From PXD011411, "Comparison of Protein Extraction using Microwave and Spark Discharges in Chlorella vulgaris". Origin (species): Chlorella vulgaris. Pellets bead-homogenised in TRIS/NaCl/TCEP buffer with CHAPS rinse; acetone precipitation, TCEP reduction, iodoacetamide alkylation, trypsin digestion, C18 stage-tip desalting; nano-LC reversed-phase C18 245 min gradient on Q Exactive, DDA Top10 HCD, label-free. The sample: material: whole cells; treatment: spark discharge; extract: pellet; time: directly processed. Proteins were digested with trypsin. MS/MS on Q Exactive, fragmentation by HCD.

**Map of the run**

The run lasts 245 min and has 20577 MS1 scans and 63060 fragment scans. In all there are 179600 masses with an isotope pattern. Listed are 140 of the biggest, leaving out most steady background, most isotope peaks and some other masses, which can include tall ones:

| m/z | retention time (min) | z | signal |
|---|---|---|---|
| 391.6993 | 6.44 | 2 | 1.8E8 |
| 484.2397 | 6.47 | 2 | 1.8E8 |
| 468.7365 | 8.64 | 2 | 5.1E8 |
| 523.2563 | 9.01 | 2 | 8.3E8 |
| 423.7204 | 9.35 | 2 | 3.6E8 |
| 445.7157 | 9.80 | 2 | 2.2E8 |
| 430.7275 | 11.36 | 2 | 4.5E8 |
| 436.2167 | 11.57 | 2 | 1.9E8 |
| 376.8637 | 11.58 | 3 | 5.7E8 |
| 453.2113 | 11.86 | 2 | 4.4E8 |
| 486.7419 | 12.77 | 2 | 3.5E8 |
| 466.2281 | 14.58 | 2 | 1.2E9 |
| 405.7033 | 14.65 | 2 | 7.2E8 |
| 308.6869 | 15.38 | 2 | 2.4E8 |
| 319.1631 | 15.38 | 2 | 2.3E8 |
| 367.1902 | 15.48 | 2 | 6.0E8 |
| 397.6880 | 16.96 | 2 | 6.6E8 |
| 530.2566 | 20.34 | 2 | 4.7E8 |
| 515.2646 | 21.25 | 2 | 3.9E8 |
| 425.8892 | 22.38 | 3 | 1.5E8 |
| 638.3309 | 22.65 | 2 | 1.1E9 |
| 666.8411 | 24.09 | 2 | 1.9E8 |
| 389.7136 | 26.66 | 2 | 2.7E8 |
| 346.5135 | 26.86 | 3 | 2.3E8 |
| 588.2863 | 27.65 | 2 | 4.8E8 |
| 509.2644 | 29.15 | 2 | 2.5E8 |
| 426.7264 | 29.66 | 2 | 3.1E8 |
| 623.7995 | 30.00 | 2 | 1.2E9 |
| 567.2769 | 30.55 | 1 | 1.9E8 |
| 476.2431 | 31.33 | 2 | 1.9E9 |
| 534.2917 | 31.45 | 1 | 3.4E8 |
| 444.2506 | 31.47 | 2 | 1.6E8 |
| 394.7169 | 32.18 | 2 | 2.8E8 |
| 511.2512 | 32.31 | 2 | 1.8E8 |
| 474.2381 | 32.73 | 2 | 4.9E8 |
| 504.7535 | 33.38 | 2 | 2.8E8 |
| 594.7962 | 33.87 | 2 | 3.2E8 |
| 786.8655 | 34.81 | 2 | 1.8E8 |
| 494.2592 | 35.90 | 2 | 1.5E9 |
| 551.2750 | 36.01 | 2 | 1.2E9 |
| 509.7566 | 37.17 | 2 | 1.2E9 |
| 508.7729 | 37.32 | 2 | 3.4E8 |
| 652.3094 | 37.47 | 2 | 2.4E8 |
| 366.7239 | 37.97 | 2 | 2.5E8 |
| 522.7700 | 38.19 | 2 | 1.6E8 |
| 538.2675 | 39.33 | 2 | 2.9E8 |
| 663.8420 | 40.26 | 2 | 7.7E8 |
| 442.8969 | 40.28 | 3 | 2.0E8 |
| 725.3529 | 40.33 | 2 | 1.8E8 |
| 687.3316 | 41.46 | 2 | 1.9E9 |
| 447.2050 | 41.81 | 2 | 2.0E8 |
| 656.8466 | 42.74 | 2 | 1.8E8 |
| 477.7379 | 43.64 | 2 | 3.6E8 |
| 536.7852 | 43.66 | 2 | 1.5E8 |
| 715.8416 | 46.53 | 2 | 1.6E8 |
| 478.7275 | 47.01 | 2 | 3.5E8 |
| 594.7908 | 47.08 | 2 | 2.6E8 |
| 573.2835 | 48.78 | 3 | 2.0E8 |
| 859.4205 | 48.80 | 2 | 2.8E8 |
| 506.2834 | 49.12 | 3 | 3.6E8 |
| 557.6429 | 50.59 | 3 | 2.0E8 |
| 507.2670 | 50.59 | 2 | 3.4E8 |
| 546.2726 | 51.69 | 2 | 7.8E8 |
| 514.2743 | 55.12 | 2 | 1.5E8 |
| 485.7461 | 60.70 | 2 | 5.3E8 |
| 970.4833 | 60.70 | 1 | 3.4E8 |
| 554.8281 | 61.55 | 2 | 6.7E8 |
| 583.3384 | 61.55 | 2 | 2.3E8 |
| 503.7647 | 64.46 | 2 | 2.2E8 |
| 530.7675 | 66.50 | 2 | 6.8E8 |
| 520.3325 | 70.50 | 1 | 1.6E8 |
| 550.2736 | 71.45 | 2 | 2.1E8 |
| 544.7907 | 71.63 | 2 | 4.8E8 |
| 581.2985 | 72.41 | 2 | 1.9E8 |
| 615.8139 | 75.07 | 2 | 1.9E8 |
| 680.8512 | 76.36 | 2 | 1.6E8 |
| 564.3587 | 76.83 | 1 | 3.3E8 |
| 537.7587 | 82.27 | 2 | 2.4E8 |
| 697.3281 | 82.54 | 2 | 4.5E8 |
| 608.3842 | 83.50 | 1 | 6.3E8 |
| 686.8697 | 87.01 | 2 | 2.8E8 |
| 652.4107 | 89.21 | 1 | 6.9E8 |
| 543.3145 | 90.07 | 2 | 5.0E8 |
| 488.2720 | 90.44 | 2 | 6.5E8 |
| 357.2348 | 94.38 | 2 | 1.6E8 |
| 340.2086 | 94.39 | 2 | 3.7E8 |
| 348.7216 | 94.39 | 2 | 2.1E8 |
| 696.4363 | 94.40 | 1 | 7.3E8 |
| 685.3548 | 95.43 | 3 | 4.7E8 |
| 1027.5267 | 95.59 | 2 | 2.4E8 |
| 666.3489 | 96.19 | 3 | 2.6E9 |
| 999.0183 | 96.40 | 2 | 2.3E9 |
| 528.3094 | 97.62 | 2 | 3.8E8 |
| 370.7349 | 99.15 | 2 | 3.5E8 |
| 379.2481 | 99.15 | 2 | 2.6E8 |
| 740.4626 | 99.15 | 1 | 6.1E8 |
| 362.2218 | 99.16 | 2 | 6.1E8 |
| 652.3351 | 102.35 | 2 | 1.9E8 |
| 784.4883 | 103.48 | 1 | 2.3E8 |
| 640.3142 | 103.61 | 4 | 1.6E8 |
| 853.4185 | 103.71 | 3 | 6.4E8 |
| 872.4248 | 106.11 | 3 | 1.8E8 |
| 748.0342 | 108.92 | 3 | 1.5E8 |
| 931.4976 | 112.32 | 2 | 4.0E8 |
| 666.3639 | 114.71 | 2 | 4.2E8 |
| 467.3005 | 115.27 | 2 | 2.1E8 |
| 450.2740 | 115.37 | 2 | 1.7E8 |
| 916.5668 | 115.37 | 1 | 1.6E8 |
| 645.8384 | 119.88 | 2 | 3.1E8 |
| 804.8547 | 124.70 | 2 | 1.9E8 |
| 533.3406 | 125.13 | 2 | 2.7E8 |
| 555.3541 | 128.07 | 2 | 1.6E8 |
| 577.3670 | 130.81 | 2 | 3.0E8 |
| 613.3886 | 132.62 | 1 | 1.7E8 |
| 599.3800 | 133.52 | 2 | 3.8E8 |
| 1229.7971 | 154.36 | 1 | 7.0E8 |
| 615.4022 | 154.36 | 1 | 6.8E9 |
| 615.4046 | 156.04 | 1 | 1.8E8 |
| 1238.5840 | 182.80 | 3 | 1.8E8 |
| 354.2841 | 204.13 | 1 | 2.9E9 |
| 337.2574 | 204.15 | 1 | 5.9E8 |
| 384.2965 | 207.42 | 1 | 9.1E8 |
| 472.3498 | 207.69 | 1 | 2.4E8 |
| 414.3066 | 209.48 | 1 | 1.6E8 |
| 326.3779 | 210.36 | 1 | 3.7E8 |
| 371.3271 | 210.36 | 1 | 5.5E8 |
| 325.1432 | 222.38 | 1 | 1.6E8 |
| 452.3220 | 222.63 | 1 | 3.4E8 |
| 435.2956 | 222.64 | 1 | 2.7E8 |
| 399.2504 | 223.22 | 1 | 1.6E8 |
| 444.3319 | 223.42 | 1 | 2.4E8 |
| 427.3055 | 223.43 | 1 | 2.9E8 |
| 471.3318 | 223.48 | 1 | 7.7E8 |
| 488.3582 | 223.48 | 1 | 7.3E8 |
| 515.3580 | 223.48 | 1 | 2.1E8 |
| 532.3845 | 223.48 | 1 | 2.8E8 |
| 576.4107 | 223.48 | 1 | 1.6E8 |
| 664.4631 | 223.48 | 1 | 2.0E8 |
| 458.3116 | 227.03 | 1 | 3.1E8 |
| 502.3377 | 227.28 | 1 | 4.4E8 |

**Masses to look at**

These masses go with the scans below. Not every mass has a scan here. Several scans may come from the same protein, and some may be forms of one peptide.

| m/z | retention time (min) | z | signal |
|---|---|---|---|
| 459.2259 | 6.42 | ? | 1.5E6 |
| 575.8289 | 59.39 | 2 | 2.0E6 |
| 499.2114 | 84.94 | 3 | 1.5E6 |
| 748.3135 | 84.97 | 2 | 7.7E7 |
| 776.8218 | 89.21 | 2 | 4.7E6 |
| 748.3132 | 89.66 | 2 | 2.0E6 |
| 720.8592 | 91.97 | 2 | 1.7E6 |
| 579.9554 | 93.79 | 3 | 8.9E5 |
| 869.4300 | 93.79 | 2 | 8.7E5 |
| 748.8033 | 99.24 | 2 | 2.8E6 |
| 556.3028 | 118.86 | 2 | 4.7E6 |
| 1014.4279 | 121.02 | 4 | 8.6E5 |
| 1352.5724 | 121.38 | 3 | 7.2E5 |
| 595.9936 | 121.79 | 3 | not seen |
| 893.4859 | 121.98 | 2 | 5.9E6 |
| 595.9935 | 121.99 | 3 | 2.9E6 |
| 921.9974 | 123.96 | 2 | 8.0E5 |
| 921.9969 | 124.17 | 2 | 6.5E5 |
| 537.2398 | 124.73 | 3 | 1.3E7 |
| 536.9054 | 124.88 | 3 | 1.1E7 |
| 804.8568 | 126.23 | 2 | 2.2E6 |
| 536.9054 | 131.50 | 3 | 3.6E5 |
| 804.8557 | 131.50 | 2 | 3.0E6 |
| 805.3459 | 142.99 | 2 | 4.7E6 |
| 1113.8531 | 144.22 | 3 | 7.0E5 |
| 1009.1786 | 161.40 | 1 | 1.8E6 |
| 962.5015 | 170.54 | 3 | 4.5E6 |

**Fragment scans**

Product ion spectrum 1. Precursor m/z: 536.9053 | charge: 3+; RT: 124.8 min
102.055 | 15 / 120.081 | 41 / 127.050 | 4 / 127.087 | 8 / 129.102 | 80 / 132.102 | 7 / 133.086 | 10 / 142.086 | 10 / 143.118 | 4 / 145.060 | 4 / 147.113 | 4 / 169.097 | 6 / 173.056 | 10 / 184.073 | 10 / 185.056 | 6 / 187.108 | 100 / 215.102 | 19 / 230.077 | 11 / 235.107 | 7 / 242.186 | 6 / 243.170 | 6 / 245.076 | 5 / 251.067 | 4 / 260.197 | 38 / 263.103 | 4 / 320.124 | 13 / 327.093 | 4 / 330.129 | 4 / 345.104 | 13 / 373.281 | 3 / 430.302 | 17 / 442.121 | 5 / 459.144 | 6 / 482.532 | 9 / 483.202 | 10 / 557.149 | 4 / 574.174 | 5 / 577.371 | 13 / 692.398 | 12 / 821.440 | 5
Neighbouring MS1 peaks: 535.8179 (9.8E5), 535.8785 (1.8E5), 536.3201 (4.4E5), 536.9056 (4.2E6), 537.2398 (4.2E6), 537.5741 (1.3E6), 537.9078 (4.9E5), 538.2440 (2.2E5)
Ranked matches: {"DVDGGDNDEDFGLKL": "99%"}
Source protein: PSII 6.1 kDa protein (D9Q98_000588, A0A9D4TYN7)
Annotation: imm E (102.055); imm F (120.081); y1 (132.102); DG-CO internal (145.060); DG internal (173.056); a2 (187.108); b2 (215.102); DN internal (230.077); DF-CO internal (235.107); y2-H2O (242.186); y2-NH3 (243.170); DE internal (245.076); y2 (260.197); DF internal (263.103); DFG internal (320.124); b3 (330.129); DND internal (345.104); y3 (373.281); y4 (430.302); y5 (577.371); y6 (692.398); y7 (821.440)

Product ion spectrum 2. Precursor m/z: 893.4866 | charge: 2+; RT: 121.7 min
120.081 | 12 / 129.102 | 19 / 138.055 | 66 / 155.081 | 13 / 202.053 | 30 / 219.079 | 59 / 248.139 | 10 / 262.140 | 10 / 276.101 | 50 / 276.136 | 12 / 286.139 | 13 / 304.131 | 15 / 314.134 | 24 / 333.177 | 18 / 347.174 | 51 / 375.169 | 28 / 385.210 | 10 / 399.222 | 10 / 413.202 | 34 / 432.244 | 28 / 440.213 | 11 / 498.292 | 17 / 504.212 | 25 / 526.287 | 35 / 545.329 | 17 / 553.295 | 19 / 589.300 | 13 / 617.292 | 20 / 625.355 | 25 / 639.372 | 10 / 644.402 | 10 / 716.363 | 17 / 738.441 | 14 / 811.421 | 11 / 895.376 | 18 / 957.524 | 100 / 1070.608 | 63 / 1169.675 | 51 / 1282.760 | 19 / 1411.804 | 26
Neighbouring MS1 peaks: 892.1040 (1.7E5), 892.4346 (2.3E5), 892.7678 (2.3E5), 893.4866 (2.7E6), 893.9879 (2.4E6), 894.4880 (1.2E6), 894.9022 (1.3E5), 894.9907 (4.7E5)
Ranked matches: {"AM(+15.99)GVEIVLPTDVIVADK": "99%"}
Source protein: Phosphoglycerate kinase (D9Q98_003661, A0A9D4TT17)
Annotation: y1-H2O (129.102); b2-CH4SO (155.081); b2 (219.079); y2 (262.140); b3 (276.101); GVE internal (286.139); M(+15.99)GV internal (304.131); PTD internal (314.134); y3 (333.177); a4 (347.174); b4 (375.169); GVEI internal (399.222); PTDV internal (413.202); y4 (432.244); b5-CH4SO (440.213); b5 (504.212); PTDVI internal (526.287); y5 (545.329); b6-CH4SO (553.295); a6 (589.300); b6 (617.292); PTDVIV internal (625.355); y6 (644.402); b7 (716.363); y9 (957.524); y10 (1070.608); y11 (1169.675); y12 (1282.760); y13 (1411.804)

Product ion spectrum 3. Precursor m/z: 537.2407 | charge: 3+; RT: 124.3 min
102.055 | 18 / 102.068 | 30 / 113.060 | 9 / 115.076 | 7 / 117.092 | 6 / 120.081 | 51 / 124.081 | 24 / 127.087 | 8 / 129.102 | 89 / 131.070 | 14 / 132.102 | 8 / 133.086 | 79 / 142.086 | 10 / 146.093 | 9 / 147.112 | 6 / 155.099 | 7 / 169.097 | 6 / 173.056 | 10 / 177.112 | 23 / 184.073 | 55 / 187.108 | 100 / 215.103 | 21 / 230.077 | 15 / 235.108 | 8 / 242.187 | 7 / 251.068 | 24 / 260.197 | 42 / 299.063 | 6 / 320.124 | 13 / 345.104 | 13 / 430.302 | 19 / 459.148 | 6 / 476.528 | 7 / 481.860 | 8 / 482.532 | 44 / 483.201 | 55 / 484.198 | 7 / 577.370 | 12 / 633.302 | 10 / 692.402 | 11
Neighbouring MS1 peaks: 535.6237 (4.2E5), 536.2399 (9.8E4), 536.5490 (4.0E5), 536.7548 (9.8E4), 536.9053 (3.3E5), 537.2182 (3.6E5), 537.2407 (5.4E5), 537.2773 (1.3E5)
Ranked matches: {"DVDGGDNDEDFGLKL as its M+1 isotope": "90%"}
Source protein: PSII 6.1 kDa protein (D9Q98_000588, A0A9D4TYN7)
Annotation: imm E (102.055); imm F (120.081); y1 (132.102); a2 (187.108); b2 (215.103); DGG internal (230.077); y2-H2O (242.187); y2 (260.197); DFG internal (320.124); DND internal (345.104); y4 (430.302); y5 (577.370); y6 (692.402)

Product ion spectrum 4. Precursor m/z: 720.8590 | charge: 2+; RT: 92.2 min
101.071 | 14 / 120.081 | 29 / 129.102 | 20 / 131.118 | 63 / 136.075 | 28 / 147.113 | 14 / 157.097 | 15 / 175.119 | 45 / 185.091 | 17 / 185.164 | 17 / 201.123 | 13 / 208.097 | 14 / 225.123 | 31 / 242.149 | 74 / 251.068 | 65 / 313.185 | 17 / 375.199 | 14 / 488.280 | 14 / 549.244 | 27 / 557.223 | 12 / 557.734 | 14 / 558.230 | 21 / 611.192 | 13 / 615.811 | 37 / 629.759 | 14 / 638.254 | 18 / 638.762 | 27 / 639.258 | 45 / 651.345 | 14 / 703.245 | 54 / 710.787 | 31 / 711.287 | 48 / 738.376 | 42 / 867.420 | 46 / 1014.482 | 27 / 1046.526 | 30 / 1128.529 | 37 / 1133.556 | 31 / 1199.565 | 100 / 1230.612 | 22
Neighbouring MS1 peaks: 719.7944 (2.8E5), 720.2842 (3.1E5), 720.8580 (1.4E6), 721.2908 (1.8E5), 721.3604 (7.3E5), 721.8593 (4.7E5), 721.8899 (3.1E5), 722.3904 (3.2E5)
Ranked matches: {"LQANFESYLAER": "99%"}
Source protein: Mitochondrial glycoprotein (D9Q98_009419, A0A9D4TF61)
Annotation: imm Q (101.071); imm F (120.081); imm Y (136.075); y1 (175.119); b2-NH3 (225.123); b2 (242.149); b3 (313.185); y3 (375.199); y4 (488.280); y5 (651.345); y6 (738.376); y7 (867.420); y8 (1014.482); y9 (1128.529); y10 (1199.565)

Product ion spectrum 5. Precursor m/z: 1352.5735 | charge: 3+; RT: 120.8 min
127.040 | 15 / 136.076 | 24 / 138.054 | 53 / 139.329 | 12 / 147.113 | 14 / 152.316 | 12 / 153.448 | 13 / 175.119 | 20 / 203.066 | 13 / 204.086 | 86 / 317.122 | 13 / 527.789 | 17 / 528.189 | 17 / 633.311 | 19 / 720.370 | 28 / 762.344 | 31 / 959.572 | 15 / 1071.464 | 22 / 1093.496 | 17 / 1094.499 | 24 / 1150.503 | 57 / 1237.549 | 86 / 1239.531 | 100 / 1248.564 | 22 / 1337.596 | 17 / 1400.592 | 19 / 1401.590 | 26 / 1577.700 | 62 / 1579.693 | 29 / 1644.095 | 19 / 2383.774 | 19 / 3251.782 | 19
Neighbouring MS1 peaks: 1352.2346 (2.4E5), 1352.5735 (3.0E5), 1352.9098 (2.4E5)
Ranked matches: {"SDGQYFSVQHVSLEPAEDDM(+15.99)EDSAYSGPAYEELDEK as its M+2 isotope": "60%", "other": "40%"}
Source protein: Mitochondrial glycoprotein (D9Q98_009419, A0A9D4TF61), if the peptide is right
Annotation: imm Y (136.076); y1 (147.113); b2 (203.066); PAEDD internal (528.189); y5 (633.311); y6 (762.344); y9 (1093.496); y9 iso1 (1094.499); y10 (1150.503); y11 (1237.549); b11 (1248.564); b25-NH3²⁺ (1400.592); b14 (1577.700)

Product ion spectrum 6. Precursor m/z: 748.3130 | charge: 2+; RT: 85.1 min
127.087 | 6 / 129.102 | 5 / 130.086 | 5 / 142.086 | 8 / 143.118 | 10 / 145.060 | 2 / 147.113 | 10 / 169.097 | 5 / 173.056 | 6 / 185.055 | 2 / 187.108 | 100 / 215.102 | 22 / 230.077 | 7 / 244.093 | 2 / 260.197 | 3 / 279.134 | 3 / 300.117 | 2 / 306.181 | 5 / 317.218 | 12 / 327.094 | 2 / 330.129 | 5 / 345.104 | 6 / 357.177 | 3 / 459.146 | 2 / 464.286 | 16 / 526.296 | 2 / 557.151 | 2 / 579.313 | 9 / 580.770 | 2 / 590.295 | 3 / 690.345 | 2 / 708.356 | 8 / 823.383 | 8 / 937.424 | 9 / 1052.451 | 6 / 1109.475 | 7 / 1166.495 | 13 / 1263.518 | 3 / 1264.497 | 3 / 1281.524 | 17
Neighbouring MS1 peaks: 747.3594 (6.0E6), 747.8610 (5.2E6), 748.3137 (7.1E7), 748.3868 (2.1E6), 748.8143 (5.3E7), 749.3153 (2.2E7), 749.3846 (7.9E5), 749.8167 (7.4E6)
Compared with scan 1, the neutral mass is about 113.08 Da lighter. Shared peaks include scan 1's b2 and b3. Moved by the same mass: that scan's y2 to 147.113 (y1 here), y3 to 260.197 (y2 here), y4 to 317.218 (y3 here), y5 to 464.286 (y4 here), y6 to 579.313 (y5 here).
Ranked matches: {"DVDGGDNDEDFGLK": "99%"}
Source protein: PSII 6.1 kDa protein (D9Q98_000588, A0A9D4TYN7)
Annotation: y1-H2O (129.102); y1-NH3 (130.086); DG-CO internal (145.060); y1 (147.113); DG internal (173.056); a2 (187.108); b2 (215.102); DN internal (230.077); y2 (260.197); y3 (317.218); b3 (330.129); DND internal (345.104); y4 (464.286); y5 (579.313); y6-H2O (690.345); y6 (708.356); y7 (823.383); y8 (937.424); y9 (1052.451); y10 (1109.475); y11 (1166.495); y12-H2O (1263.518); y12-NH3 (1264.497); y12 (1281.524)

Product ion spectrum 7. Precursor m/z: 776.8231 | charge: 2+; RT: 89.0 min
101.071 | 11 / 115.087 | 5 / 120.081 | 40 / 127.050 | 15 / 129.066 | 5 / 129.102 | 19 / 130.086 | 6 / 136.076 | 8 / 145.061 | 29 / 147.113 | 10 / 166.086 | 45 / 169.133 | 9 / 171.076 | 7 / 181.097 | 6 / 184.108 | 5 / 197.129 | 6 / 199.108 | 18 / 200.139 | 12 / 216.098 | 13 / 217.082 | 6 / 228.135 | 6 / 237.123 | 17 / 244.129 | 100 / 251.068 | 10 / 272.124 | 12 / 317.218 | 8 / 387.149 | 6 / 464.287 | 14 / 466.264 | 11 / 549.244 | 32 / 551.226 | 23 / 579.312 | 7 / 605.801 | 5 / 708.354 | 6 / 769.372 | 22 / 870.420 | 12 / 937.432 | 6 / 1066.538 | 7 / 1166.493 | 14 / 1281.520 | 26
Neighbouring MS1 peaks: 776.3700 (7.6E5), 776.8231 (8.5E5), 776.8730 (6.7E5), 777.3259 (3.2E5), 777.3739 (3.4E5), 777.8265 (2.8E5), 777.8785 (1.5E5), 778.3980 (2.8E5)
Relative to scan 6, this peptide measures about 57.02 Da heavier. Shared peaks include scan 6's y1, y3, y4, y5, y6, y8, y11 and y12. Shifted by that mass: that scan's b2 to 272.124, b3 to 387.149.
Ranked matches: {"(+57.02)-DVDGGDNDEDFGLK": "60%", "D(+57.02)VDGGDNDEDFGLK": "10%", "other": "30%"}
The doubt is over which residue is modified.
Source protein: PSII 6.1 kDa protein (D9Q98_000588, A0A9D4TYN7), if the peptide is right
Annotation (top candidate): imm F (120.081); y1-H2O (129.102); y1-NH3 (130.086); a1 (145.061); y1 (147.113); a2 (244.129); b2 (272.124); y3 (317.218); b3 (387.149); y4 (464.287); y5 (579.312); y6 (708.354); y8 (937.432); y11 (1166.493); y12 (1281.520)

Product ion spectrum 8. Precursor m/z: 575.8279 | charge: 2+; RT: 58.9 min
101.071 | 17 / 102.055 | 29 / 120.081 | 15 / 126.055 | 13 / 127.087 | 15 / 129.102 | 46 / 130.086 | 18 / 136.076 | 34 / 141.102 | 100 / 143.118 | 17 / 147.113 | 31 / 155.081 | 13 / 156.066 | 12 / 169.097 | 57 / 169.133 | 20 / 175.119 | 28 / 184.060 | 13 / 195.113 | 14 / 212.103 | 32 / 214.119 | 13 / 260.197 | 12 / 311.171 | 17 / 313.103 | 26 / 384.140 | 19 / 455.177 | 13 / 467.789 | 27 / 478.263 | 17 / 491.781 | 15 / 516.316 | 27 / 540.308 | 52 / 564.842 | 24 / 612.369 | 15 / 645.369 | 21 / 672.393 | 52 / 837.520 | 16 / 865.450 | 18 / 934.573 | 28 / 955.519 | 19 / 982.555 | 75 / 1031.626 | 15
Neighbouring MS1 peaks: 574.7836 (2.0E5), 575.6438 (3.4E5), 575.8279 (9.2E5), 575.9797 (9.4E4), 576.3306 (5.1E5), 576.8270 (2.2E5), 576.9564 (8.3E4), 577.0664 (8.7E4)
Ranked matches: {"APPNVPESVLK": "90%"}
Source protein: 60S ribosomal protein L7 (D9Q98_009903, A0A9D4TFM0)
Annotation: imm E (102.055); y1-H2O (129.102); y1-NH3 (130.086); a2 (141.102); y1 (147.113); b2 (169.097); y2 (260.197); PNV internal (311.171); y9²⁺ (491.781); y10²⁺ (540.308); y6 (672.393); y9 (982.555)

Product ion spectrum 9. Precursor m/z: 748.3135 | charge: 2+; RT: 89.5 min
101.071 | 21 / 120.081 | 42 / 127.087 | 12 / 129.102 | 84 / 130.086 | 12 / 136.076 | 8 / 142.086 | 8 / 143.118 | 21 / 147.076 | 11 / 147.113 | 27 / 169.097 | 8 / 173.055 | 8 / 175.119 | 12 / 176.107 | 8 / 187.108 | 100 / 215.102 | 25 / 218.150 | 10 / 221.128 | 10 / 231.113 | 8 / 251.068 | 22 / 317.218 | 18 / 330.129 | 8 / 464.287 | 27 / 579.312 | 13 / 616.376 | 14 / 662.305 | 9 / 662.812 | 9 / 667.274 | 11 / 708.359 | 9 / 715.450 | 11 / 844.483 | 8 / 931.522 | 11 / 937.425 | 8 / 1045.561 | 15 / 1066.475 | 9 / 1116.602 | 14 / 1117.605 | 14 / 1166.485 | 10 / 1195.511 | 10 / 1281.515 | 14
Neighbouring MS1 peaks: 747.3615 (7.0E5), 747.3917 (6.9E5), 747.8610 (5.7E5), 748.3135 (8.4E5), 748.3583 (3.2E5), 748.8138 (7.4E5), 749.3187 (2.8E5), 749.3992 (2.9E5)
Same precursor as scan 6, but 4 min later. Shared peaks include that scan's y1, y3, y4, y5, y6, y8, y11 and y12.
Ranked matches: {"DVDGGDNDEDFGLK": "99%"}
Source protein: PSII 6.1 kDa protein (D9Q98_000588, A0A9D4TYN7)
Annotation: imm F (120.081); y1-H2O (129.102); y1-NH3 (130.086); y1 (147.113); DG internal (173.055); a2 (187.108); b2 (215.102); y3 (317.218); b3 (330.129); y4 (464.287); y5 (579.312); y6 (708.359); y8 (937.425); y11 (1166.485); y12 (1281.515)
Likely also present: FTQANSEVSALLGR, charge 2, m/z 746.89; its peaks: y1 (175.119); y6 (616.376); y7 (715.450); y8 (844.483); y9 (931.522); y10 (1045.561); y11 (1116.602)

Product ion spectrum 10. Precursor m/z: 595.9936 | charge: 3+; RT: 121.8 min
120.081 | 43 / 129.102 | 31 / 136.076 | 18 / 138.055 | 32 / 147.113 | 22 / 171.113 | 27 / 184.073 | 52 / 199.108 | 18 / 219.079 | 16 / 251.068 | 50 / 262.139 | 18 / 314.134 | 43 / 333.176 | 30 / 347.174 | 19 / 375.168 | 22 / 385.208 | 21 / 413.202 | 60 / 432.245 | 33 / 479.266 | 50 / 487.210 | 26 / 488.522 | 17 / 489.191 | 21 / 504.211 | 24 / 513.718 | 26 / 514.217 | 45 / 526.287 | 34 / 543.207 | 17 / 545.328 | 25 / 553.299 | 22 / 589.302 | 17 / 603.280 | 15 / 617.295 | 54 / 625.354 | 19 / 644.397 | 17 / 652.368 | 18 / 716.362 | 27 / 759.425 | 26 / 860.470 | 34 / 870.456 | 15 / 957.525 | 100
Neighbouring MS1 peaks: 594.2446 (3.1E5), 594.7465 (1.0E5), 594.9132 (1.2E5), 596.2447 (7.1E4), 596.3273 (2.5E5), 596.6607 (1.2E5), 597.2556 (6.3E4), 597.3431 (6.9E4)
Same neutral mass as scan 2, at another charge and at about the same time. The peaks in common include scan 2's b6, b7, y2, y3, y4, y5, y6 and y9.
Ranked matches: {"AM(+15.99)GVEIVLPTDVIVADK": "99%"}
Source protein: Phosphoglycerate kinase (D9Q98_003661, A0A9D4TT17)
Annotation: y1-H2O (129.102); y1 (147.113); VA internal (171.113); PT internal (199.108); b2 (219.079); y2 (262.139); PTD internal (314.134); y3 (333.176); a4 (347.174); b4 (375.168); PTDV internal (413.202); y4 (432.245); y9²⁺ (479.266); b5 (504.211); PTDVI internal (526.287); y5 (545.328); b6-CH4SO (553.299); a6 (589.302); b6 (617.295); PTDVIV internal (625.354); y6 (644.397); b7-CH4SO (652.368); b7 (716.362); y7 (759.425); y8 (860.470); y9 (957.525)

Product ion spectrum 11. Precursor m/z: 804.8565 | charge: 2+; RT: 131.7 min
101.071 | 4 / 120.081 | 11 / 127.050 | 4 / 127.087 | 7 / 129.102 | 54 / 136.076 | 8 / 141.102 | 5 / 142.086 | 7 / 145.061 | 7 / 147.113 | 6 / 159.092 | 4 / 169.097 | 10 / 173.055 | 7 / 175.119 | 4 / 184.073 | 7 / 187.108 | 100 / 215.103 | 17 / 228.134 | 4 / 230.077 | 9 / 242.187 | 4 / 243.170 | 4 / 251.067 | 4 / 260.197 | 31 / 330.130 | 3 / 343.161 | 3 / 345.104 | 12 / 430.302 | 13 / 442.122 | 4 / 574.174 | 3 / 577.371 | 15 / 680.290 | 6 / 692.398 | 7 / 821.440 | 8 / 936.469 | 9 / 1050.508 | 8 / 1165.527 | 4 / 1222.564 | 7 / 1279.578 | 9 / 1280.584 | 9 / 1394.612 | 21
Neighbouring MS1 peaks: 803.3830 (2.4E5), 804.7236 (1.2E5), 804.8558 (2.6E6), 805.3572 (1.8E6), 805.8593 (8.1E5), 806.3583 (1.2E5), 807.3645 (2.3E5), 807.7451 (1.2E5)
The same neutral mass as scan 1, at another charge, but 7 min later. Shared peaks include scan 1's b2, b3, y2, y4, y5, y6 and y7.
Ranked matches: {"DVDGGDNDEDFGLKL": "99%"}
Source protein: PSII 6.1 kDa protein (D9Q98_000588, A0A9D4TYN7)
Annotation: imm F (120.081); DG-CO internal (145.061); DG internal (173.055); a2 (187.108); b2 (215.103); DN internal (230.077); y2-H2O (242.187); y2-NH3 (243.170); y2 (260.197); b3 (330.130); DND internal (345.104); y4 (430.302); y5 (577.371); y6 (692.398); y7 (821.440); y8 (936.469); y9 (1050.508); y10 (1165.527); y11 (1222.564); y12 (1279.578); y12 iso1 (1280.584); y13 (1394.612)

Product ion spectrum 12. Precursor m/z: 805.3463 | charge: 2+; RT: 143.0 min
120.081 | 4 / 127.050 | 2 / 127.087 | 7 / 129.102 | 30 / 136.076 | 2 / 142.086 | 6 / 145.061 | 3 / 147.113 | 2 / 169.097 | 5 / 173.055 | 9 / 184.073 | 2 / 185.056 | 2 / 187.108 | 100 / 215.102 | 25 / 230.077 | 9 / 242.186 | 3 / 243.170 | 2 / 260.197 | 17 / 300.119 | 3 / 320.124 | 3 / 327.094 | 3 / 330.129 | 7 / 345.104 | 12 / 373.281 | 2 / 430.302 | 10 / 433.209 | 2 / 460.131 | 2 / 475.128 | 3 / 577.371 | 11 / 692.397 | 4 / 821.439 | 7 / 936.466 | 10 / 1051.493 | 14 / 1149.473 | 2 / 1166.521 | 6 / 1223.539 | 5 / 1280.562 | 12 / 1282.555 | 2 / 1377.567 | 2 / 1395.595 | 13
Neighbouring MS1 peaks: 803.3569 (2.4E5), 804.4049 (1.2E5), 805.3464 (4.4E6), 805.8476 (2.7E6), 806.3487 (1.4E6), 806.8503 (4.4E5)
Against scan 11, this peptide measures about 0.98 Da heavier. Recurring here: that scan's b2, b3, y2, y4, y5, y6, y7 and y8. Moved by the same mass: scan 11's y9 to 1051.493, y10 to 1166.521, y11 to 1223.539, y12 to 1280.562, y13 to 1395.595.
Ranked matches: {"DVDGGDN(+0.98)DEDFGLKL": "99%"}
Source protein: PSII 6.1 kDa protein (D9Q98_000588, A0A9D4TYN7)
Annotation: imm F (120.081); DG-CO internal (145.061); DG internal (173.055); a2 (187.108); b2 (215.102); DGG internal (230.077); y2-H2O (242.186); y2-NH3 (243.170); y2 (260.197); DFG internal (320.124); b3 (330.129); DGGD internal (345.104); y3 (373.281); y4 (430.302); DFGL internal (433.209); DN(+0.98)DE internal (475.128); y5 (577.371); y6 (692.397); y7 (821.439); y8 (936.466); y9 (1051.493); y10 (1166.521); y11 (1223.539); y12 (1280.562); y13-H2O (1377.567); y13 (1395.595)

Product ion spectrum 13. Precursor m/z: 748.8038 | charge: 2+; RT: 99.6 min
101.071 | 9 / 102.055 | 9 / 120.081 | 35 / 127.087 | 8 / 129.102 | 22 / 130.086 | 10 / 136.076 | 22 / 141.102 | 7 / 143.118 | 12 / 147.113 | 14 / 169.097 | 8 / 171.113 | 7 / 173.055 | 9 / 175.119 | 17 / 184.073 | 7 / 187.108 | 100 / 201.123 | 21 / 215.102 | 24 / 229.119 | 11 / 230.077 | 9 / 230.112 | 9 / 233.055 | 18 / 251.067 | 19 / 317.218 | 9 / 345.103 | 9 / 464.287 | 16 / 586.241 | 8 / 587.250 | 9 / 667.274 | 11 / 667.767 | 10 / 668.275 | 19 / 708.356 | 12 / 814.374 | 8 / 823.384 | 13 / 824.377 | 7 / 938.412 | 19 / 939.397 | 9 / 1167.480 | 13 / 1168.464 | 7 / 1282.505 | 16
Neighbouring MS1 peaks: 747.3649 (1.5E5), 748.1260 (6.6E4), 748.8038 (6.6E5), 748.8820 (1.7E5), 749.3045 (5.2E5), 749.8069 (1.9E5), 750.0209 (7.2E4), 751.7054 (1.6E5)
Compared with scan 9, the neutral mass is about 0.98 Da heavier. Recurring here: scan 9's b2, y1, y3, y4 and y6. Shifted by that mass: scan 9's y8 to 938.412, y11 to 1167.480, y12 to 1282.505.
Ranked matches: {"DVDGGDN(+0.98)DEDFGLK": "98%"}
Source protein: PSII 6.1 kDa protein (D9Q98_000588, A0A9D4TYN7)
Annotation: imm E (102.055); imm F (120.081); y1-H2O (129.102); y1-NH3 (130.086); GL-CO internal (143.118); y1 (147.113); GL internal (171.113); DG internal (173.055); a2 (187.108); b2 (215.102); DGG internal (230.077); y3 (317.218); DGGD internal (345.103); y4 (464.287); y6 (708.356); y7 (823.384); y8 (938.412); y11 (1167.480); y12 (1282.505)

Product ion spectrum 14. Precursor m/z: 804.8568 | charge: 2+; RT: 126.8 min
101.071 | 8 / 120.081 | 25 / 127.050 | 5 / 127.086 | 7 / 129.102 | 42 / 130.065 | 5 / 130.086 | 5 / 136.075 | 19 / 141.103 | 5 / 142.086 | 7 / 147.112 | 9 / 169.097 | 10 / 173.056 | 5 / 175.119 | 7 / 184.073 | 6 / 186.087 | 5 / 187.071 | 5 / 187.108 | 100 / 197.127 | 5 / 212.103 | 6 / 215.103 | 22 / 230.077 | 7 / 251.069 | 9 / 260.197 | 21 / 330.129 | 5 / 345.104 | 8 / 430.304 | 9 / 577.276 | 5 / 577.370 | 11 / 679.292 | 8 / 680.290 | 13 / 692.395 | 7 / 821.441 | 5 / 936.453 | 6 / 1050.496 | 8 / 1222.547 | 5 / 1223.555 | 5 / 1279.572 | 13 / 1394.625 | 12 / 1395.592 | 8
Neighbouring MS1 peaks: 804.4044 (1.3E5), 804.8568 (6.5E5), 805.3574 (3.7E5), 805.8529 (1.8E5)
Same precursor as scan 11, but 5 min earlier. Recurring here: that scan's y5, y6, y7, y8, y9, y11, y12 and y13.
Ranked matches: {"DVDGGDNDEDFGLKL": "99%"}
Source protein: PSII 6.1 kDa protein (D9Q98_000588, A0A9D4TYN7)
Annotation: imm F (120.081); DG internal (173.056); a2 (187.108); b2 (215.103); DN internal (230.077); y2 (260.197); b3 (330.129); DND internal (345.104); y4 (430.304); y5 (577.370); y6 (692.395); y7 (821.441); y8 (936.453); y9 (1050.496); y11 (1222.547); y11 iso1 (1223.555); y12 (1279.572); y13 (1394.625)

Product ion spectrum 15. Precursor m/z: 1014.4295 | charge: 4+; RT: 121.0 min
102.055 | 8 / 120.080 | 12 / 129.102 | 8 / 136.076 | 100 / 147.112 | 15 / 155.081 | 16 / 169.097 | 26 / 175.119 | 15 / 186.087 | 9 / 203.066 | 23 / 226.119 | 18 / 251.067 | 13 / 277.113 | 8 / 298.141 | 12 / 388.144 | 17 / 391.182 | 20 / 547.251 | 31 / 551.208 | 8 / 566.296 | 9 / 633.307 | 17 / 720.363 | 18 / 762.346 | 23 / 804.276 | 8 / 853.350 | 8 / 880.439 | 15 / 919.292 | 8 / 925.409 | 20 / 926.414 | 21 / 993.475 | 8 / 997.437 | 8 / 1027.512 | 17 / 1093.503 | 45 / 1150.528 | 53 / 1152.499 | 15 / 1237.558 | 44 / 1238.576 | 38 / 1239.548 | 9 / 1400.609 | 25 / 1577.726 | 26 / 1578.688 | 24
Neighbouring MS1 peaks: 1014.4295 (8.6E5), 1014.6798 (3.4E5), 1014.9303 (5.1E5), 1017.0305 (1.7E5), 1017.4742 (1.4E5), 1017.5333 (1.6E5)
Ranked matches: {"SDGQYFSVQHVSLEPAEDDM(+15.99)EDSAYSGPAYEELDEK as its M+1 isotope": "85%", "other": "15%"}
Source protein: Mitochondrial glycoprotein (D9Q98_009419, A0A9D4TF61)
Annotation: imm E (102.055); imm F (120.080); y1-H2O (129.102); imm Y (136.076); y1 (147.112); GP internal (155.081); PA internal (169.097); GQ internal (186.087); b2 (203.066); GPA internal (226.119); EPA internal (298.141); b4 (388.144); y3 (391.182); y9²⁺ (547.251); b5 (551.208); y5 (633.307); y6 (762.346); y7 (925.409); y7 iso1 (926.414); y9 (1093.503); y10 (1150.528); y11 (1237.558); y12 (1400.609); b14 (1577.726)

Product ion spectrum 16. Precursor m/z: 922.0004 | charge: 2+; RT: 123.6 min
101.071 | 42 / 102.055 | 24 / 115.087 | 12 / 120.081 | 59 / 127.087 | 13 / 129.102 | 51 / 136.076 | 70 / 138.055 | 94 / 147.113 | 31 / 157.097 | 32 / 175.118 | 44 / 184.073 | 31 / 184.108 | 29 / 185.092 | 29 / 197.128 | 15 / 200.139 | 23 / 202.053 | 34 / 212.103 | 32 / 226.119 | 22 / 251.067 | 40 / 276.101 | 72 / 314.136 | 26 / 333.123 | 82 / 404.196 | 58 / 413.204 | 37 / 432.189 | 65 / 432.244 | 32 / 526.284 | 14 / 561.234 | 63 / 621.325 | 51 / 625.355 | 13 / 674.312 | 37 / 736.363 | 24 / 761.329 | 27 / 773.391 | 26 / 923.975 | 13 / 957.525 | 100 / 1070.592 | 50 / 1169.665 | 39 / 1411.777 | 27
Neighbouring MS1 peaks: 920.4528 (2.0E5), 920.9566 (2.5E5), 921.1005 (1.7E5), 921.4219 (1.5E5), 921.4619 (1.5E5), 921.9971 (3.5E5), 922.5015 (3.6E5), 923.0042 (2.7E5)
Compared with scan 10, the neutral mass is about 57.03 Da heavier. The peaks in common include scan 10's y1, y4 and y9. Moved by the same mass: that scan's b2 to 276.101, b4 to 432.189, b5 to 561.234, b6 to 674.312, b7 to 773.391.
Ranked matches: {"(+57.02)-AM(+15.99)GVEIVLPTDVIVADK": "90%"}
Source protein: Phosphoglycerate kinase (D9Q98_003661, A0A9D4TT17)
Annotation: a1 (101.071); imm E (102.055); y1-H2O (129.102); y1 (147.113); GV internal (157.097); b2-CH4SO (212.103); b2 (276.101); PTD internal (314.136); b3 (333.123); a4 (404.196); PTDV internal (413.204); b4 (432.189); y4 (432.244); PTDVI internal (526.284); b5 (561.234); PTDVIV internal (625.355); b6 (674.312); b7 (773.391); y9 (957.525); y11 (1169.665)

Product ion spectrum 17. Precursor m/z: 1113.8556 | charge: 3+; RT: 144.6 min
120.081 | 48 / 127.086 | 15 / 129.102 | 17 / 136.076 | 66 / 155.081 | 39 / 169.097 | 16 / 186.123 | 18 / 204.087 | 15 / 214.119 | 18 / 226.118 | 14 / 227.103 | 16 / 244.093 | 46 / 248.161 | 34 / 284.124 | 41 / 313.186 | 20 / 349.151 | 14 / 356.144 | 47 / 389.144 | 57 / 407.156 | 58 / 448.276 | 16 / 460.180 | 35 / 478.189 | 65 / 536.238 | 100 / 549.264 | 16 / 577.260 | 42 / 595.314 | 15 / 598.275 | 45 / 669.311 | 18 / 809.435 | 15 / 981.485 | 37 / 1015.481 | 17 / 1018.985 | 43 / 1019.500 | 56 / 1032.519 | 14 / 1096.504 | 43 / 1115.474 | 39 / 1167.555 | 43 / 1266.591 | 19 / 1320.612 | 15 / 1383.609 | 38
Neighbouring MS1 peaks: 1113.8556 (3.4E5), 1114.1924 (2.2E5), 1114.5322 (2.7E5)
Ranked matches: {"ENYAVPEELEAGPPAGFALSEADGDTLM(+15.99)SLTK as its M+1 isotope": "90%"}
Source protein: Mitochondrial glycoprotein (D9Q98_009419, A0A9D4TF61)
Annotation: imm F (120.081); GP-CO internal (127.086); y1-H2O (129.102); imm Y (136.076); GP internal (155.081); PA internal (169.097); AGP internal (226.118); PE internal (227.103); b2 (244.093); y2 (248.161); NYA internal (349.151); PEE internal (356.144); b3-H2O (389.144); b3 (407.156); y4 (448.276); b4-H2O (460.180); b4 (478.189); a5 (549.264); b5 (577.260); y5 (595.314); PEELEA internal (669.311); y7 (809.435); y9 (981.485); y20²⁺ (1018.985); y10-CH4SO (1032.519); y10 (1096.504); y11 (1167.555); y13 (1383.609)

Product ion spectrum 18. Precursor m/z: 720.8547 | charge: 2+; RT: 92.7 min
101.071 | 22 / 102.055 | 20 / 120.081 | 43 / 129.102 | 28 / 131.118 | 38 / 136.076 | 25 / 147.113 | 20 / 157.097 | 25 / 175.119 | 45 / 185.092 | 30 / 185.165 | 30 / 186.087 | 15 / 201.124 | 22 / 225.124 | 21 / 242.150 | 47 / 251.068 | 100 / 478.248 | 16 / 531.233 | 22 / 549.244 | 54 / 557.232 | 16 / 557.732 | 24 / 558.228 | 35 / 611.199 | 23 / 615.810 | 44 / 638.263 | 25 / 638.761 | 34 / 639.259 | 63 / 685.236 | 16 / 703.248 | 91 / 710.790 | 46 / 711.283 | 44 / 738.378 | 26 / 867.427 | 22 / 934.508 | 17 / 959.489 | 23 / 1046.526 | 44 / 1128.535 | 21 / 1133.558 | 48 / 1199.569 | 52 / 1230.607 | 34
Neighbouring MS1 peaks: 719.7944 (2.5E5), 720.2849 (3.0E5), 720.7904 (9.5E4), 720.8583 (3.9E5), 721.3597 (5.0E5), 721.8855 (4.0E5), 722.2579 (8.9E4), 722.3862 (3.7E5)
Same precursor as scan 4. Shared peaks include that scan's b2, y1, y6, y7, y9 and y10.
Ranked matches: {"LQANFESYLAER": "90%"}
Source protein: Mitochondrial glycoprotein (D9Q98_009419, A0A9D4TF61)
Annotation: imm Q (101.071); imm E (102.055); imm F (120.081); imm Y (136.076); y1 (175.119); b2-NH3 (225.124); b2 (242.150); y6 (738.378); y7 (867.427); y9 (1128.535); y10 (1199.569)

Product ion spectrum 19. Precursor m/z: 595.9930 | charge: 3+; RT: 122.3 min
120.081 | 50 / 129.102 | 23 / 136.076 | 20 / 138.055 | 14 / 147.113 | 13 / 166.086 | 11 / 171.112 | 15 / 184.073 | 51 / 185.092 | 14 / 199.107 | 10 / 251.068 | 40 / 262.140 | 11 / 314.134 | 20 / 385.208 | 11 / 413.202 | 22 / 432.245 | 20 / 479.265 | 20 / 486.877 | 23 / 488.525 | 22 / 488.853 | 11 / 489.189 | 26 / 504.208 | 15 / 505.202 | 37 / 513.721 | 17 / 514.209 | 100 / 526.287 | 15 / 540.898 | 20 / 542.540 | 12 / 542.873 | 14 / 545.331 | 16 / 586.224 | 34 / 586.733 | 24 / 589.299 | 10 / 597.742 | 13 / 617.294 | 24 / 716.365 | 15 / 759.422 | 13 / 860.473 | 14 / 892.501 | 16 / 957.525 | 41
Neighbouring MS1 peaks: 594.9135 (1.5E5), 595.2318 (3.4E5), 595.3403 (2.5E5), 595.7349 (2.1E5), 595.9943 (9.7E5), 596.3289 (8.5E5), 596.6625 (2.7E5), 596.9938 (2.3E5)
Same neutral mass as scan 2, in a different charge state. Shared peaks include scan 2's b5, b6, b7, y2, y4, y5 and y9.
Ranked matches: {"AM(+15.99)GVEIVLPTDVIVADK": "99%"}
Source protein: Phosphoglycerate kinase (D9Q98_003661, A0A9D4TT17)
Annotation: y1-H2O (129.102); y1 (147.113); y2 (262.140); PTD internal (314.134); PTDV internal (413.202); y4 (432.245); y9²⁺ (479.265); b5 (504.208); PTDVI internal (526.287); y5 (545.331); a6 (589.299); b6 (617.294); b7 (716.365); y7 (759.422); y8 (860.473); y9 (957.525)

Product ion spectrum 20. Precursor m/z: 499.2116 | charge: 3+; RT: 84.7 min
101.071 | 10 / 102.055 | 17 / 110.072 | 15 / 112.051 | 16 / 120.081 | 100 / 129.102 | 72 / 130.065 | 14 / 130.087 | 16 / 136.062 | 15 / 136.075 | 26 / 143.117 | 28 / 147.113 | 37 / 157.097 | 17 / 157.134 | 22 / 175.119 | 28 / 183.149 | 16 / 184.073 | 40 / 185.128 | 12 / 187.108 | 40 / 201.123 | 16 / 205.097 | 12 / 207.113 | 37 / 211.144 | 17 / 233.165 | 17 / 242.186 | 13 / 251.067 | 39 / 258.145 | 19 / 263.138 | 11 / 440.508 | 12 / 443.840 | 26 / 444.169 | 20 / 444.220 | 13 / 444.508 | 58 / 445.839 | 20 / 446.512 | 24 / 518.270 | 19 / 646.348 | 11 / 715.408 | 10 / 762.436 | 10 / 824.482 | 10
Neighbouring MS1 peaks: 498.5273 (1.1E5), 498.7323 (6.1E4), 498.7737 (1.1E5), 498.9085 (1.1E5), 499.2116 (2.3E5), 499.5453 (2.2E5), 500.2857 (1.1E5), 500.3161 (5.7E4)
Ranked matches: {"DVDGGDNDEDFGLK": "60%", "other": "40%"}
Source protein: PSII 6.1 kDa protein (D9Q98_000588, A0A9D4TYN7), if the peptide is right
Annotation: imm E (102.055); imm F (120.081); y1-H2O (129.102); y1-NH3 (130.087); y1 (147.113); a2 (187.108); y2-H2O (242.186); b5 (444.169)

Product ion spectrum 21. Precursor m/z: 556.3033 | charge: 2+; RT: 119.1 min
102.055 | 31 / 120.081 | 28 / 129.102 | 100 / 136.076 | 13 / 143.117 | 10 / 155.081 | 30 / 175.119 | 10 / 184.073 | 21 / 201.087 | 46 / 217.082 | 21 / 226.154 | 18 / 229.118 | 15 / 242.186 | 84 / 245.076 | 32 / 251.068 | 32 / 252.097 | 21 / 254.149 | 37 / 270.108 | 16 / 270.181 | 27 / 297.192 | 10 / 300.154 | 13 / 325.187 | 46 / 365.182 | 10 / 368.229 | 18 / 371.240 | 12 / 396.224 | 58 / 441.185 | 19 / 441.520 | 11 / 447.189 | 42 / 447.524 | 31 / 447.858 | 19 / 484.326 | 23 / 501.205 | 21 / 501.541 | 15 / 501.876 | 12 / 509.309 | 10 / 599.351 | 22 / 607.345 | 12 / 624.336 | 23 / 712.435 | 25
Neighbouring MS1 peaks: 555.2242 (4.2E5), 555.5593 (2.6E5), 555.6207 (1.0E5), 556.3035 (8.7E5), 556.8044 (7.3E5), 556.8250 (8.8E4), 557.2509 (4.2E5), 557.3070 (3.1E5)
Ranked matches: unassigned

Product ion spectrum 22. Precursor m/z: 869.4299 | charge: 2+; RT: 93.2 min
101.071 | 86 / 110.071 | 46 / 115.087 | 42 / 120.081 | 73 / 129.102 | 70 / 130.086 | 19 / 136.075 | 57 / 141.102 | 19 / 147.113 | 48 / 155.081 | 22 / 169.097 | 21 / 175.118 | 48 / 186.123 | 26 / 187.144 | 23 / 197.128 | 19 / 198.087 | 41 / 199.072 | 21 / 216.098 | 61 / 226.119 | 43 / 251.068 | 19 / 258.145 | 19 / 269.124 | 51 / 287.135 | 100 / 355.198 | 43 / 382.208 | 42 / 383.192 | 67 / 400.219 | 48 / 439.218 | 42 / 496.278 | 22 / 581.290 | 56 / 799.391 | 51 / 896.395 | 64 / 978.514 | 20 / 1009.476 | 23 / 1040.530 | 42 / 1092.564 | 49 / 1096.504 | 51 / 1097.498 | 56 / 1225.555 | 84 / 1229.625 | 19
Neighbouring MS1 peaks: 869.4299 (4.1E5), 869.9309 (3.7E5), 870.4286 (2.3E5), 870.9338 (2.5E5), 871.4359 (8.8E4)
Ranked matches: {"QSALIESLGEEAAYEK": "99%"}
Source protein: Mitochondrial glycoprotein (D9Q98_009419, A0A9D4TF61)
Annotation: a1 (101.071); y1-H2O (129.102); y1-NH3 (130.086); imm Y (136.075); y1 (147.113); b2-H2O (198.087); b2-NH3 (199.072); b2 (216.098); y2-H2O (258.145); b3-H2O (269.124); b3 (287.135); b4-H2O (382.208); b4-NH3 (383.192); b4 (400.219); y3 (439.218); b5-NH3 (496.278); y5 (581.290); y8 (896.395); y9 (1009.476); y10 (1096.504); y10 iso1 (1097.498); y11 (1225.555)

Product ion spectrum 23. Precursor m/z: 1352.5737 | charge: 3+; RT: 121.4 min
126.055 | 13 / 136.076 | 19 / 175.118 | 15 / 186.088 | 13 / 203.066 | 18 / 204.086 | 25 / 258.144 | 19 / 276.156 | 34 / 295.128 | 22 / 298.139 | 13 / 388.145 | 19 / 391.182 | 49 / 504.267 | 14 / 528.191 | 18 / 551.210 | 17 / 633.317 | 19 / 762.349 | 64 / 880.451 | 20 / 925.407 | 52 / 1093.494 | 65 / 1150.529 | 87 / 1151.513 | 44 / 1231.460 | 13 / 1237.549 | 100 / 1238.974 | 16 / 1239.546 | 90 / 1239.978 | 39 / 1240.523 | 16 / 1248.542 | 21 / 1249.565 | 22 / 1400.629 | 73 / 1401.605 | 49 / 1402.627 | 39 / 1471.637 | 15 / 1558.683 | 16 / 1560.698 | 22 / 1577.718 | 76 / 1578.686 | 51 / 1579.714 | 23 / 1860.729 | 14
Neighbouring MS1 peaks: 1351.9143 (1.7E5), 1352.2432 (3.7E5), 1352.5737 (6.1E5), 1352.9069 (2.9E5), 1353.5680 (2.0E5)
Ranked matches: {"SDGQYFSVQHVSLEPAEDDM(+15.99)EDSAYSGPAYEELDEK as its M+2 isotope": "85%", "other": "15%"}
Source protein: Mitochondrial glycoprotein (D9Q98_009419, A0A9D4TF61)
Annotation: imm Y (136.076); GQ internal (186.088); b2 (203.066); y2-H2O (258.144); y2 (276.156); EPA internal (298.139); b4 (388.145); y3 (391.182); y4 (504.267); PAEDD internal (528.191); b5 (551.210); y5 (633.317); y6 (762.349); y7 (925.407); y9 (1093.494); y10 (1150.529); y11 (1237.549); y22²⁺ (1238.974); b22-NH3²⁺ (1239.978); b11 (1248.542); y12 (1400.629); y13 (1471.637); y14 (1558.683); b14-NH3 (1560.698); b14 (1577.718)

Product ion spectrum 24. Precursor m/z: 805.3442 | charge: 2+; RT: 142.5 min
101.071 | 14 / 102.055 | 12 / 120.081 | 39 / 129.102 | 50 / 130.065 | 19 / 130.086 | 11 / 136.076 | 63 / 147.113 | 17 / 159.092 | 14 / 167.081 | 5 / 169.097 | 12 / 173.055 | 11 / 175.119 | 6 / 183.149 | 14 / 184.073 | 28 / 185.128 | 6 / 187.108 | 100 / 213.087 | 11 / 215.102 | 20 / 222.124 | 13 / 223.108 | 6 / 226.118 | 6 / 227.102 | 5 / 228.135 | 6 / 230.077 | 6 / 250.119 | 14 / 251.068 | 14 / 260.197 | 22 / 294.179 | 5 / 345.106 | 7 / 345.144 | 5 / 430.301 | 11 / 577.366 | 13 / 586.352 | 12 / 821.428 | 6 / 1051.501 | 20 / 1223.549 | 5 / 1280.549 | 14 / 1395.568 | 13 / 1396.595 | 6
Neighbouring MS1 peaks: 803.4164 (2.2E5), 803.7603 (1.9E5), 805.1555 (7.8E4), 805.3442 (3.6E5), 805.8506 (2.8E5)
Same precursor as scan 12. The peaks in common include that scan's y2, y4, y5, y7, y9, y11, y12 and y13.
Ranked matches: {"DVDGGDN(+0.98)DEDFGLKL": "95%"}
Source protein: PSII 6.1 kDa protein (D9Q98_000588, A0A9D4TYN7)
Annotation: imm E (102.055); imm F (120.081); a2 (187.108); b2 (215.102); DGG internal (230.077); y2 (260.197); DGGD internal (345.106); y4 (430.301); y5 (577.366); y7 (821.428); y9 (1051.501); y11 (1223.549); y12 (1280.549); y13 (1395.568)

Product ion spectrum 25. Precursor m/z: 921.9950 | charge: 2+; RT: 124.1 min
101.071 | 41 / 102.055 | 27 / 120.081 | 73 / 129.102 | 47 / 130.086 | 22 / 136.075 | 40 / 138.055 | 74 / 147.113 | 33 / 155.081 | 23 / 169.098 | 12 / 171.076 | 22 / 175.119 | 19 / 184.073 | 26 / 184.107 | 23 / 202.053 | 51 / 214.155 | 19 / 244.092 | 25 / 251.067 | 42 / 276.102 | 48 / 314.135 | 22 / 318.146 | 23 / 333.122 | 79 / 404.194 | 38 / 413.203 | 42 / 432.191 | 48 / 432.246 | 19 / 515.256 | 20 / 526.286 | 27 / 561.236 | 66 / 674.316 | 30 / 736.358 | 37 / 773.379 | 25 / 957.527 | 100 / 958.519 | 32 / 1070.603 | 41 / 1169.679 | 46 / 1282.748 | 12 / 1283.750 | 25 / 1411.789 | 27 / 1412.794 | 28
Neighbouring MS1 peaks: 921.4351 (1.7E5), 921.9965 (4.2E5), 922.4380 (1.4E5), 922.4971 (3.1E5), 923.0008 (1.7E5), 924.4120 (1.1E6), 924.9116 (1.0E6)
The same precursor as scan 16. The peaks in common include scan 16's b4, b5, b6, b7, y1, y4, y9 and y11.
Ranked matches: {"(+57.02)-AM(+15.99)GVEIVLPTDVIVADK": "90%"}
Source protein: Phosphoglycerate kinase (D9Q98_003661, A0A9D4TT17)
Annotation: a1 (101.071); imm E (102.055); y1-H2O (129.102); y1-NH3 (130.086); y1 (147.113); b2 (276.102); PTD internal (314.135); b3 (333.122); a4 (404.194); PTDV internal (413.203); b4 (432.191); y4 (432.246); PTDVI internal (526.286); b5 (561.236); b6 (674.316); b7 (773.379); y9 (957.527); y10 (1070.603); y11 (1169.679); y12 (1282.748); y13 (1411.789); y13 iso1 (1412.794)

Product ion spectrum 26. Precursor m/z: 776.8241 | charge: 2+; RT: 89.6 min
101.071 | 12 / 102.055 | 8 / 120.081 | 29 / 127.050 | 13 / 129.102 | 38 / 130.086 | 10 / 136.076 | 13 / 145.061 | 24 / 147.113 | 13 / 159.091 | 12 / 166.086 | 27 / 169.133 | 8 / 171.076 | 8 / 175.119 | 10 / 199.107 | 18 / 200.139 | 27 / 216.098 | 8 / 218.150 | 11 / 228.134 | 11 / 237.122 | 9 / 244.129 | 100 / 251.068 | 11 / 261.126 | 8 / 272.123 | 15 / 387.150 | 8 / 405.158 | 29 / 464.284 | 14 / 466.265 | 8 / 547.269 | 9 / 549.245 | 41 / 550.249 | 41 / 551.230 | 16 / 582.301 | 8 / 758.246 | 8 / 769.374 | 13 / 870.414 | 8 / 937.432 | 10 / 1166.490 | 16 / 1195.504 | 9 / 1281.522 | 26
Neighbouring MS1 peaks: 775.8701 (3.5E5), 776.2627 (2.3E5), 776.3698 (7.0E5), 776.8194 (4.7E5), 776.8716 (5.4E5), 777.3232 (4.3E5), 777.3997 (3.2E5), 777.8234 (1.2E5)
Ranked matches: {"(+57.02)-DVDGGDNDEDFGLK": "30%", "D(+57.02)VDGGDNDEDFGLK": "5%", "other": "65%"}
The doubt is over which residue is modified.
Source protein: PSII 6.1 kDa protein (D9Q98_000588, A0A9D4TYN7), if the peptide is right
Annotation (top candidate): imm E (102.055); imm F (120.081); y1-H2O (129.102); y1-NH3 (130.086); a1 (145.061); y1 (147.113); a2 (244.129); b2 (272.123); b3 (387.150); y4 (464.284); y8 (937.432); y11 (1166.490); y12 (1281.522)

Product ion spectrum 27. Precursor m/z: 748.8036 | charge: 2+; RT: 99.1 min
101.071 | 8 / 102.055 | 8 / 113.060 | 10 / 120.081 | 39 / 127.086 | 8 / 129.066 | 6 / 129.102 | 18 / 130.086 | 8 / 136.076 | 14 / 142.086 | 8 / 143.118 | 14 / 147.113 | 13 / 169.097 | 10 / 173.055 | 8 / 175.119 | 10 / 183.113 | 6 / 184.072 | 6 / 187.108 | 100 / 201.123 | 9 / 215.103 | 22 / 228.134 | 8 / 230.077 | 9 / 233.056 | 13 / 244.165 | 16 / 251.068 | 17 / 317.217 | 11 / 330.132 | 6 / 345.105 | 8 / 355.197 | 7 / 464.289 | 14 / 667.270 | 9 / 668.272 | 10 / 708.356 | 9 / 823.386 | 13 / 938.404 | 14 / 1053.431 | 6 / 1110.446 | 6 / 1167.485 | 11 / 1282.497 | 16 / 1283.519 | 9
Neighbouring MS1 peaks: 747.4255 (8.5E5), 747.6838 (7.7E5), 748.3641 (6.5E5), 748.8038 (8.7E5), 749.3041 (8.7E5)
The same precursor as scan 13. The peaks in common include that scan's y1, y3, y4, y6, y7, y8, y11 and y12.
Ranked matches: {"DVDGGDN(+0.98)DEDFGLK": "99%"}
Source protein: PSII 6.1 kDa protein (D9Q98_000588, A0A9D4TYN7)
Annotation: imm E (102.055); imm F (120.081); y1-H2O (129.102); y1-NH3 (130.086); y1 (147.113); DG internal (173.055); a2 (187.108); b2 (215.103); DGG internal (230.077); y3 (317.217); b3 (330.132); DGGD internal (345.105); y4 (464.289); y6 (708.356); y7 (823.386); y8 (938.404); y9 (1053.431); y10 (1110.446); y11 (1167.485); y12 (1282.497)

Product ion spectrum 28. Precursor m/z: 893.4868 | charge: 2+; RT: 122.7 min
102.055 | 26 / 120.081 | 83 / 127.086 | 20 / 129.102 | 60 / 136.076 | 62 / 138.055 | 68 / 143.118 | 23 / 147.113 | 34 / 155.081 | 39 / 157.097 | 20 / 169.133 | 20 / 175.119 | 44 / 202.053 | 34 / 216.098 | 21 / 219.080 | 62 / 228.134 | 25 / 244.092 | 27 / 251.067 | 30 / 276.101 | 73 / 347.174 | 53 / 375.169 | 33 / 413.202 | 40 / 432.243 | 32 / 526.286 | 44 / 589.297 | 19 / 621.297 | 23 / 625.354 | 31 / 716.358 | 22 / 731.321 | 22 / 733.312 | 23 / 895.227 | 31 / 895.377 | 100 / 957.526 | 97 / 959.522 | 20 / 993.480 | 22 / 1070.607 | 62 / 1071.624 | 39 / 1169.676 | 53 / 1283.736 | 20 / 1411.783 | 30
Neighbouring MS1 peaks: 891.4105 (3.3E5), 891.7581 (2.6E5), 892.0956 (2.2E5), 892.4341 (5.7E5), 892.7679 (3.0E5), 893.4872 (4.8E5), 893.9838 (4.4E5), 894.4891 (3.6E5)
Same neutral mass as scan 10, in a different charge state. The peaks in common include scan 10's b2, b4, b7, y1, y4 and y9.
Ranked matches: {"AM(+15.99)GVEIVLPTDVIVADK": "99%"}
Source protein: Phosphoglycerate kinase (D9Q98_003661, A0A9D4TT17)
Annotation: imm E (102.055); y1-H2O (129.102); y1 (147.113); b2-CH4SO (155.081); b2 (219.080); b3 (276.101); a4 (347.174); b4 (375.169); PTDV internal (413.202); y4 (432.243); PTDVI internal (526.286); PTDVIV internal (625.354); b7 (716.358); y9 (957.526); y10 (1070.607); y11 (1169.676)

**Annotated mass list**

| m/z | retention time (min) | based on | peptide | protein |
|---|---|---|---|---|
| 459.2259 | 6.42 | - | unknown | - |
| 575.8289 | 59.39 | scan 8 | APPNVPESVLK | 60S ribosomal protein L7 (A0A9D4TFM0) |
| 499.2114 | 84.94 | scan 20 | DVDGGDNDEDFGLK (uncertain) | PSII 6.1 kDa protein (A0A9D4TYN7), if the peptide is right |
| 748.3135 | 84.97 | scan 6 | DVDGGDNDEDFGLK | PSII 6.1 kDa protein (A0A9D4TYN7) |
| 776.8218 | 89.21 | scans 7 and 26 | (+57.02)-DVDGGDNDEDFGLK (uncertain) | PSII 6.1 kDa protein (A0A9D4TYN7), if the peptide is right |
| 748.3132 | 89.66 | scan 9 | DVDGGDNDEDFGLK | PSII 6.1 kDa protein (A0A9D4TYN7) |
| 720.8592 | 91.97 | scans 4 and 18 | LQANFESYLAER | Mitochondrial glycoprotein (A0A9D4TF61) |
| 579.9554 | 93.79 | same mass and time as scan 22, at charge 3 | QSALIESLGEEAAYEK | Mitochondrial glycoprotein (A0A9D4TF61) |
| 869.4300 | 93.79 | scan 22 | QSALIESLGEEAAYEK | Mitochondrial glycoprotein (A0A9D4TF61) |
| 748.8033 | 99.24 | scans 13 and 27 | DVDGGDN(+0.98)DEDFGLK | PSII 6.1 kDa protein (A0A9D4TYN7) |
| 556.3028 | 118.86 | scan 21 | unknown | - |
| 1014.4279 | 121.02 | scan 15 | SDGQYFSVQHVSLEPAEDDM(+15.99)EDSAYSGPAYEELDEK as its M+1 isotope | Mitochondrial glycoprotein (A0A9D4TF61) |
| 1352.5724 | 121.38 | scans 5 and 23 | SDGQYFSVQHVSLEPAEDDM(+15.99)EDSAYSGPAYEELDEK as its M+2 isotope | Mitochondrial glycoprotein (A0A9D4TF61) |
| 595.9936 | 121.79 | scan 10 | AM(+15.99)GVEIVLPTDVIVADK | Phosphoglycerate kinase (A0A9D4TT17) |
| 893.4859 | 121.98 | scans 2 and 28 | AM(+15.99)GVEIVLPTDVIVADK | Phosphoglycerate kinase (A0A9D4TT17) |
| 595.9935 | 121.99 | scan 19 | AM(+15.99)GVEIVLPTDVIVADK | Phosphoglycerate kinase (A0A9D4TT17) |
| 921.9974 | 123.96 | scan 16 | (+57.02)-AM(+15.99)GVEIVLPTDVIVADK | Phosphoglycerate kinase (A0A9D4TT17) |
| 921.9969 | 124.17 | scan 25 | (+57.02)-AM(+15.99)GVEIVLPTDVIVADK | Phosphoglycerate kinase (A0A9D4TT17) |
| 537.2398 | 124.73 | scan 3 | DVDGGDNDEDFGLKL as its M+1 isotope | PSII 6.1 kDa protein (A0A9D4TYN7) |
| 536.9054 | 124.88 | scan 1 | DVDGGDNDEDFGLKL | PSII 6.1 kDa protein (A0A9D4TYN7) |
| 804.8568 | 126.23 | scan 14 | DVDGGDNDEDFGLKL | PSII 6.1 kDa protein (A0A9D4TYN7) |
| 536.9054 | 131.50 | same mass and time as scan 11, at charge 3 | DVDGGDNDEDFGLKL | PSII 6.1 kDa protein (A0A9D4TYN7) |
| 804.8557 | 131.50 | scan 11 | DVDGGDNDEDFGLKL | PSII 6.1 kDa protein (A0A9D4TYN7) |
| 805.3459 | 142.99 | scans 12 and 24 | DVDGGDN(+0.98)DEDFGLKL | PSII 6.1 kDa protein (A0A9D4TYN7) |
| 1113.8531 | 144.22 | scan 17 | ENYAVPEELEAGPPAGFALSEADGDTLM(+15.99)SLTK as its M+1 isotope | Mitochondrial glycoprotein (A0A9D4TF61) |
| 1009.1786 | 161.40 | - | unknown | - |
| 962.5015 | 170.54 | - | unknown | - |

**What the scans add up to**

- Scans 1, 3, 6, 9, 11, 12, 13, 14, 24 and 27: 2 peptides of PSII 6.1 kDa protein (D9Q98_000588, A0A9D4TYN7). These scans cover residues 103-117 of its 117 residues. Scans 7, 20 and 26 may belong here too.
- Scans 4, 15, 17, 18, 22 and 23: 4 peptides of Mitochondrial glycoprotein (D9Q98_009419, A0A9D4TF61). These scans cover residues 55-102 and 156-203 of its 238 residues. Scan 5 may belong here too.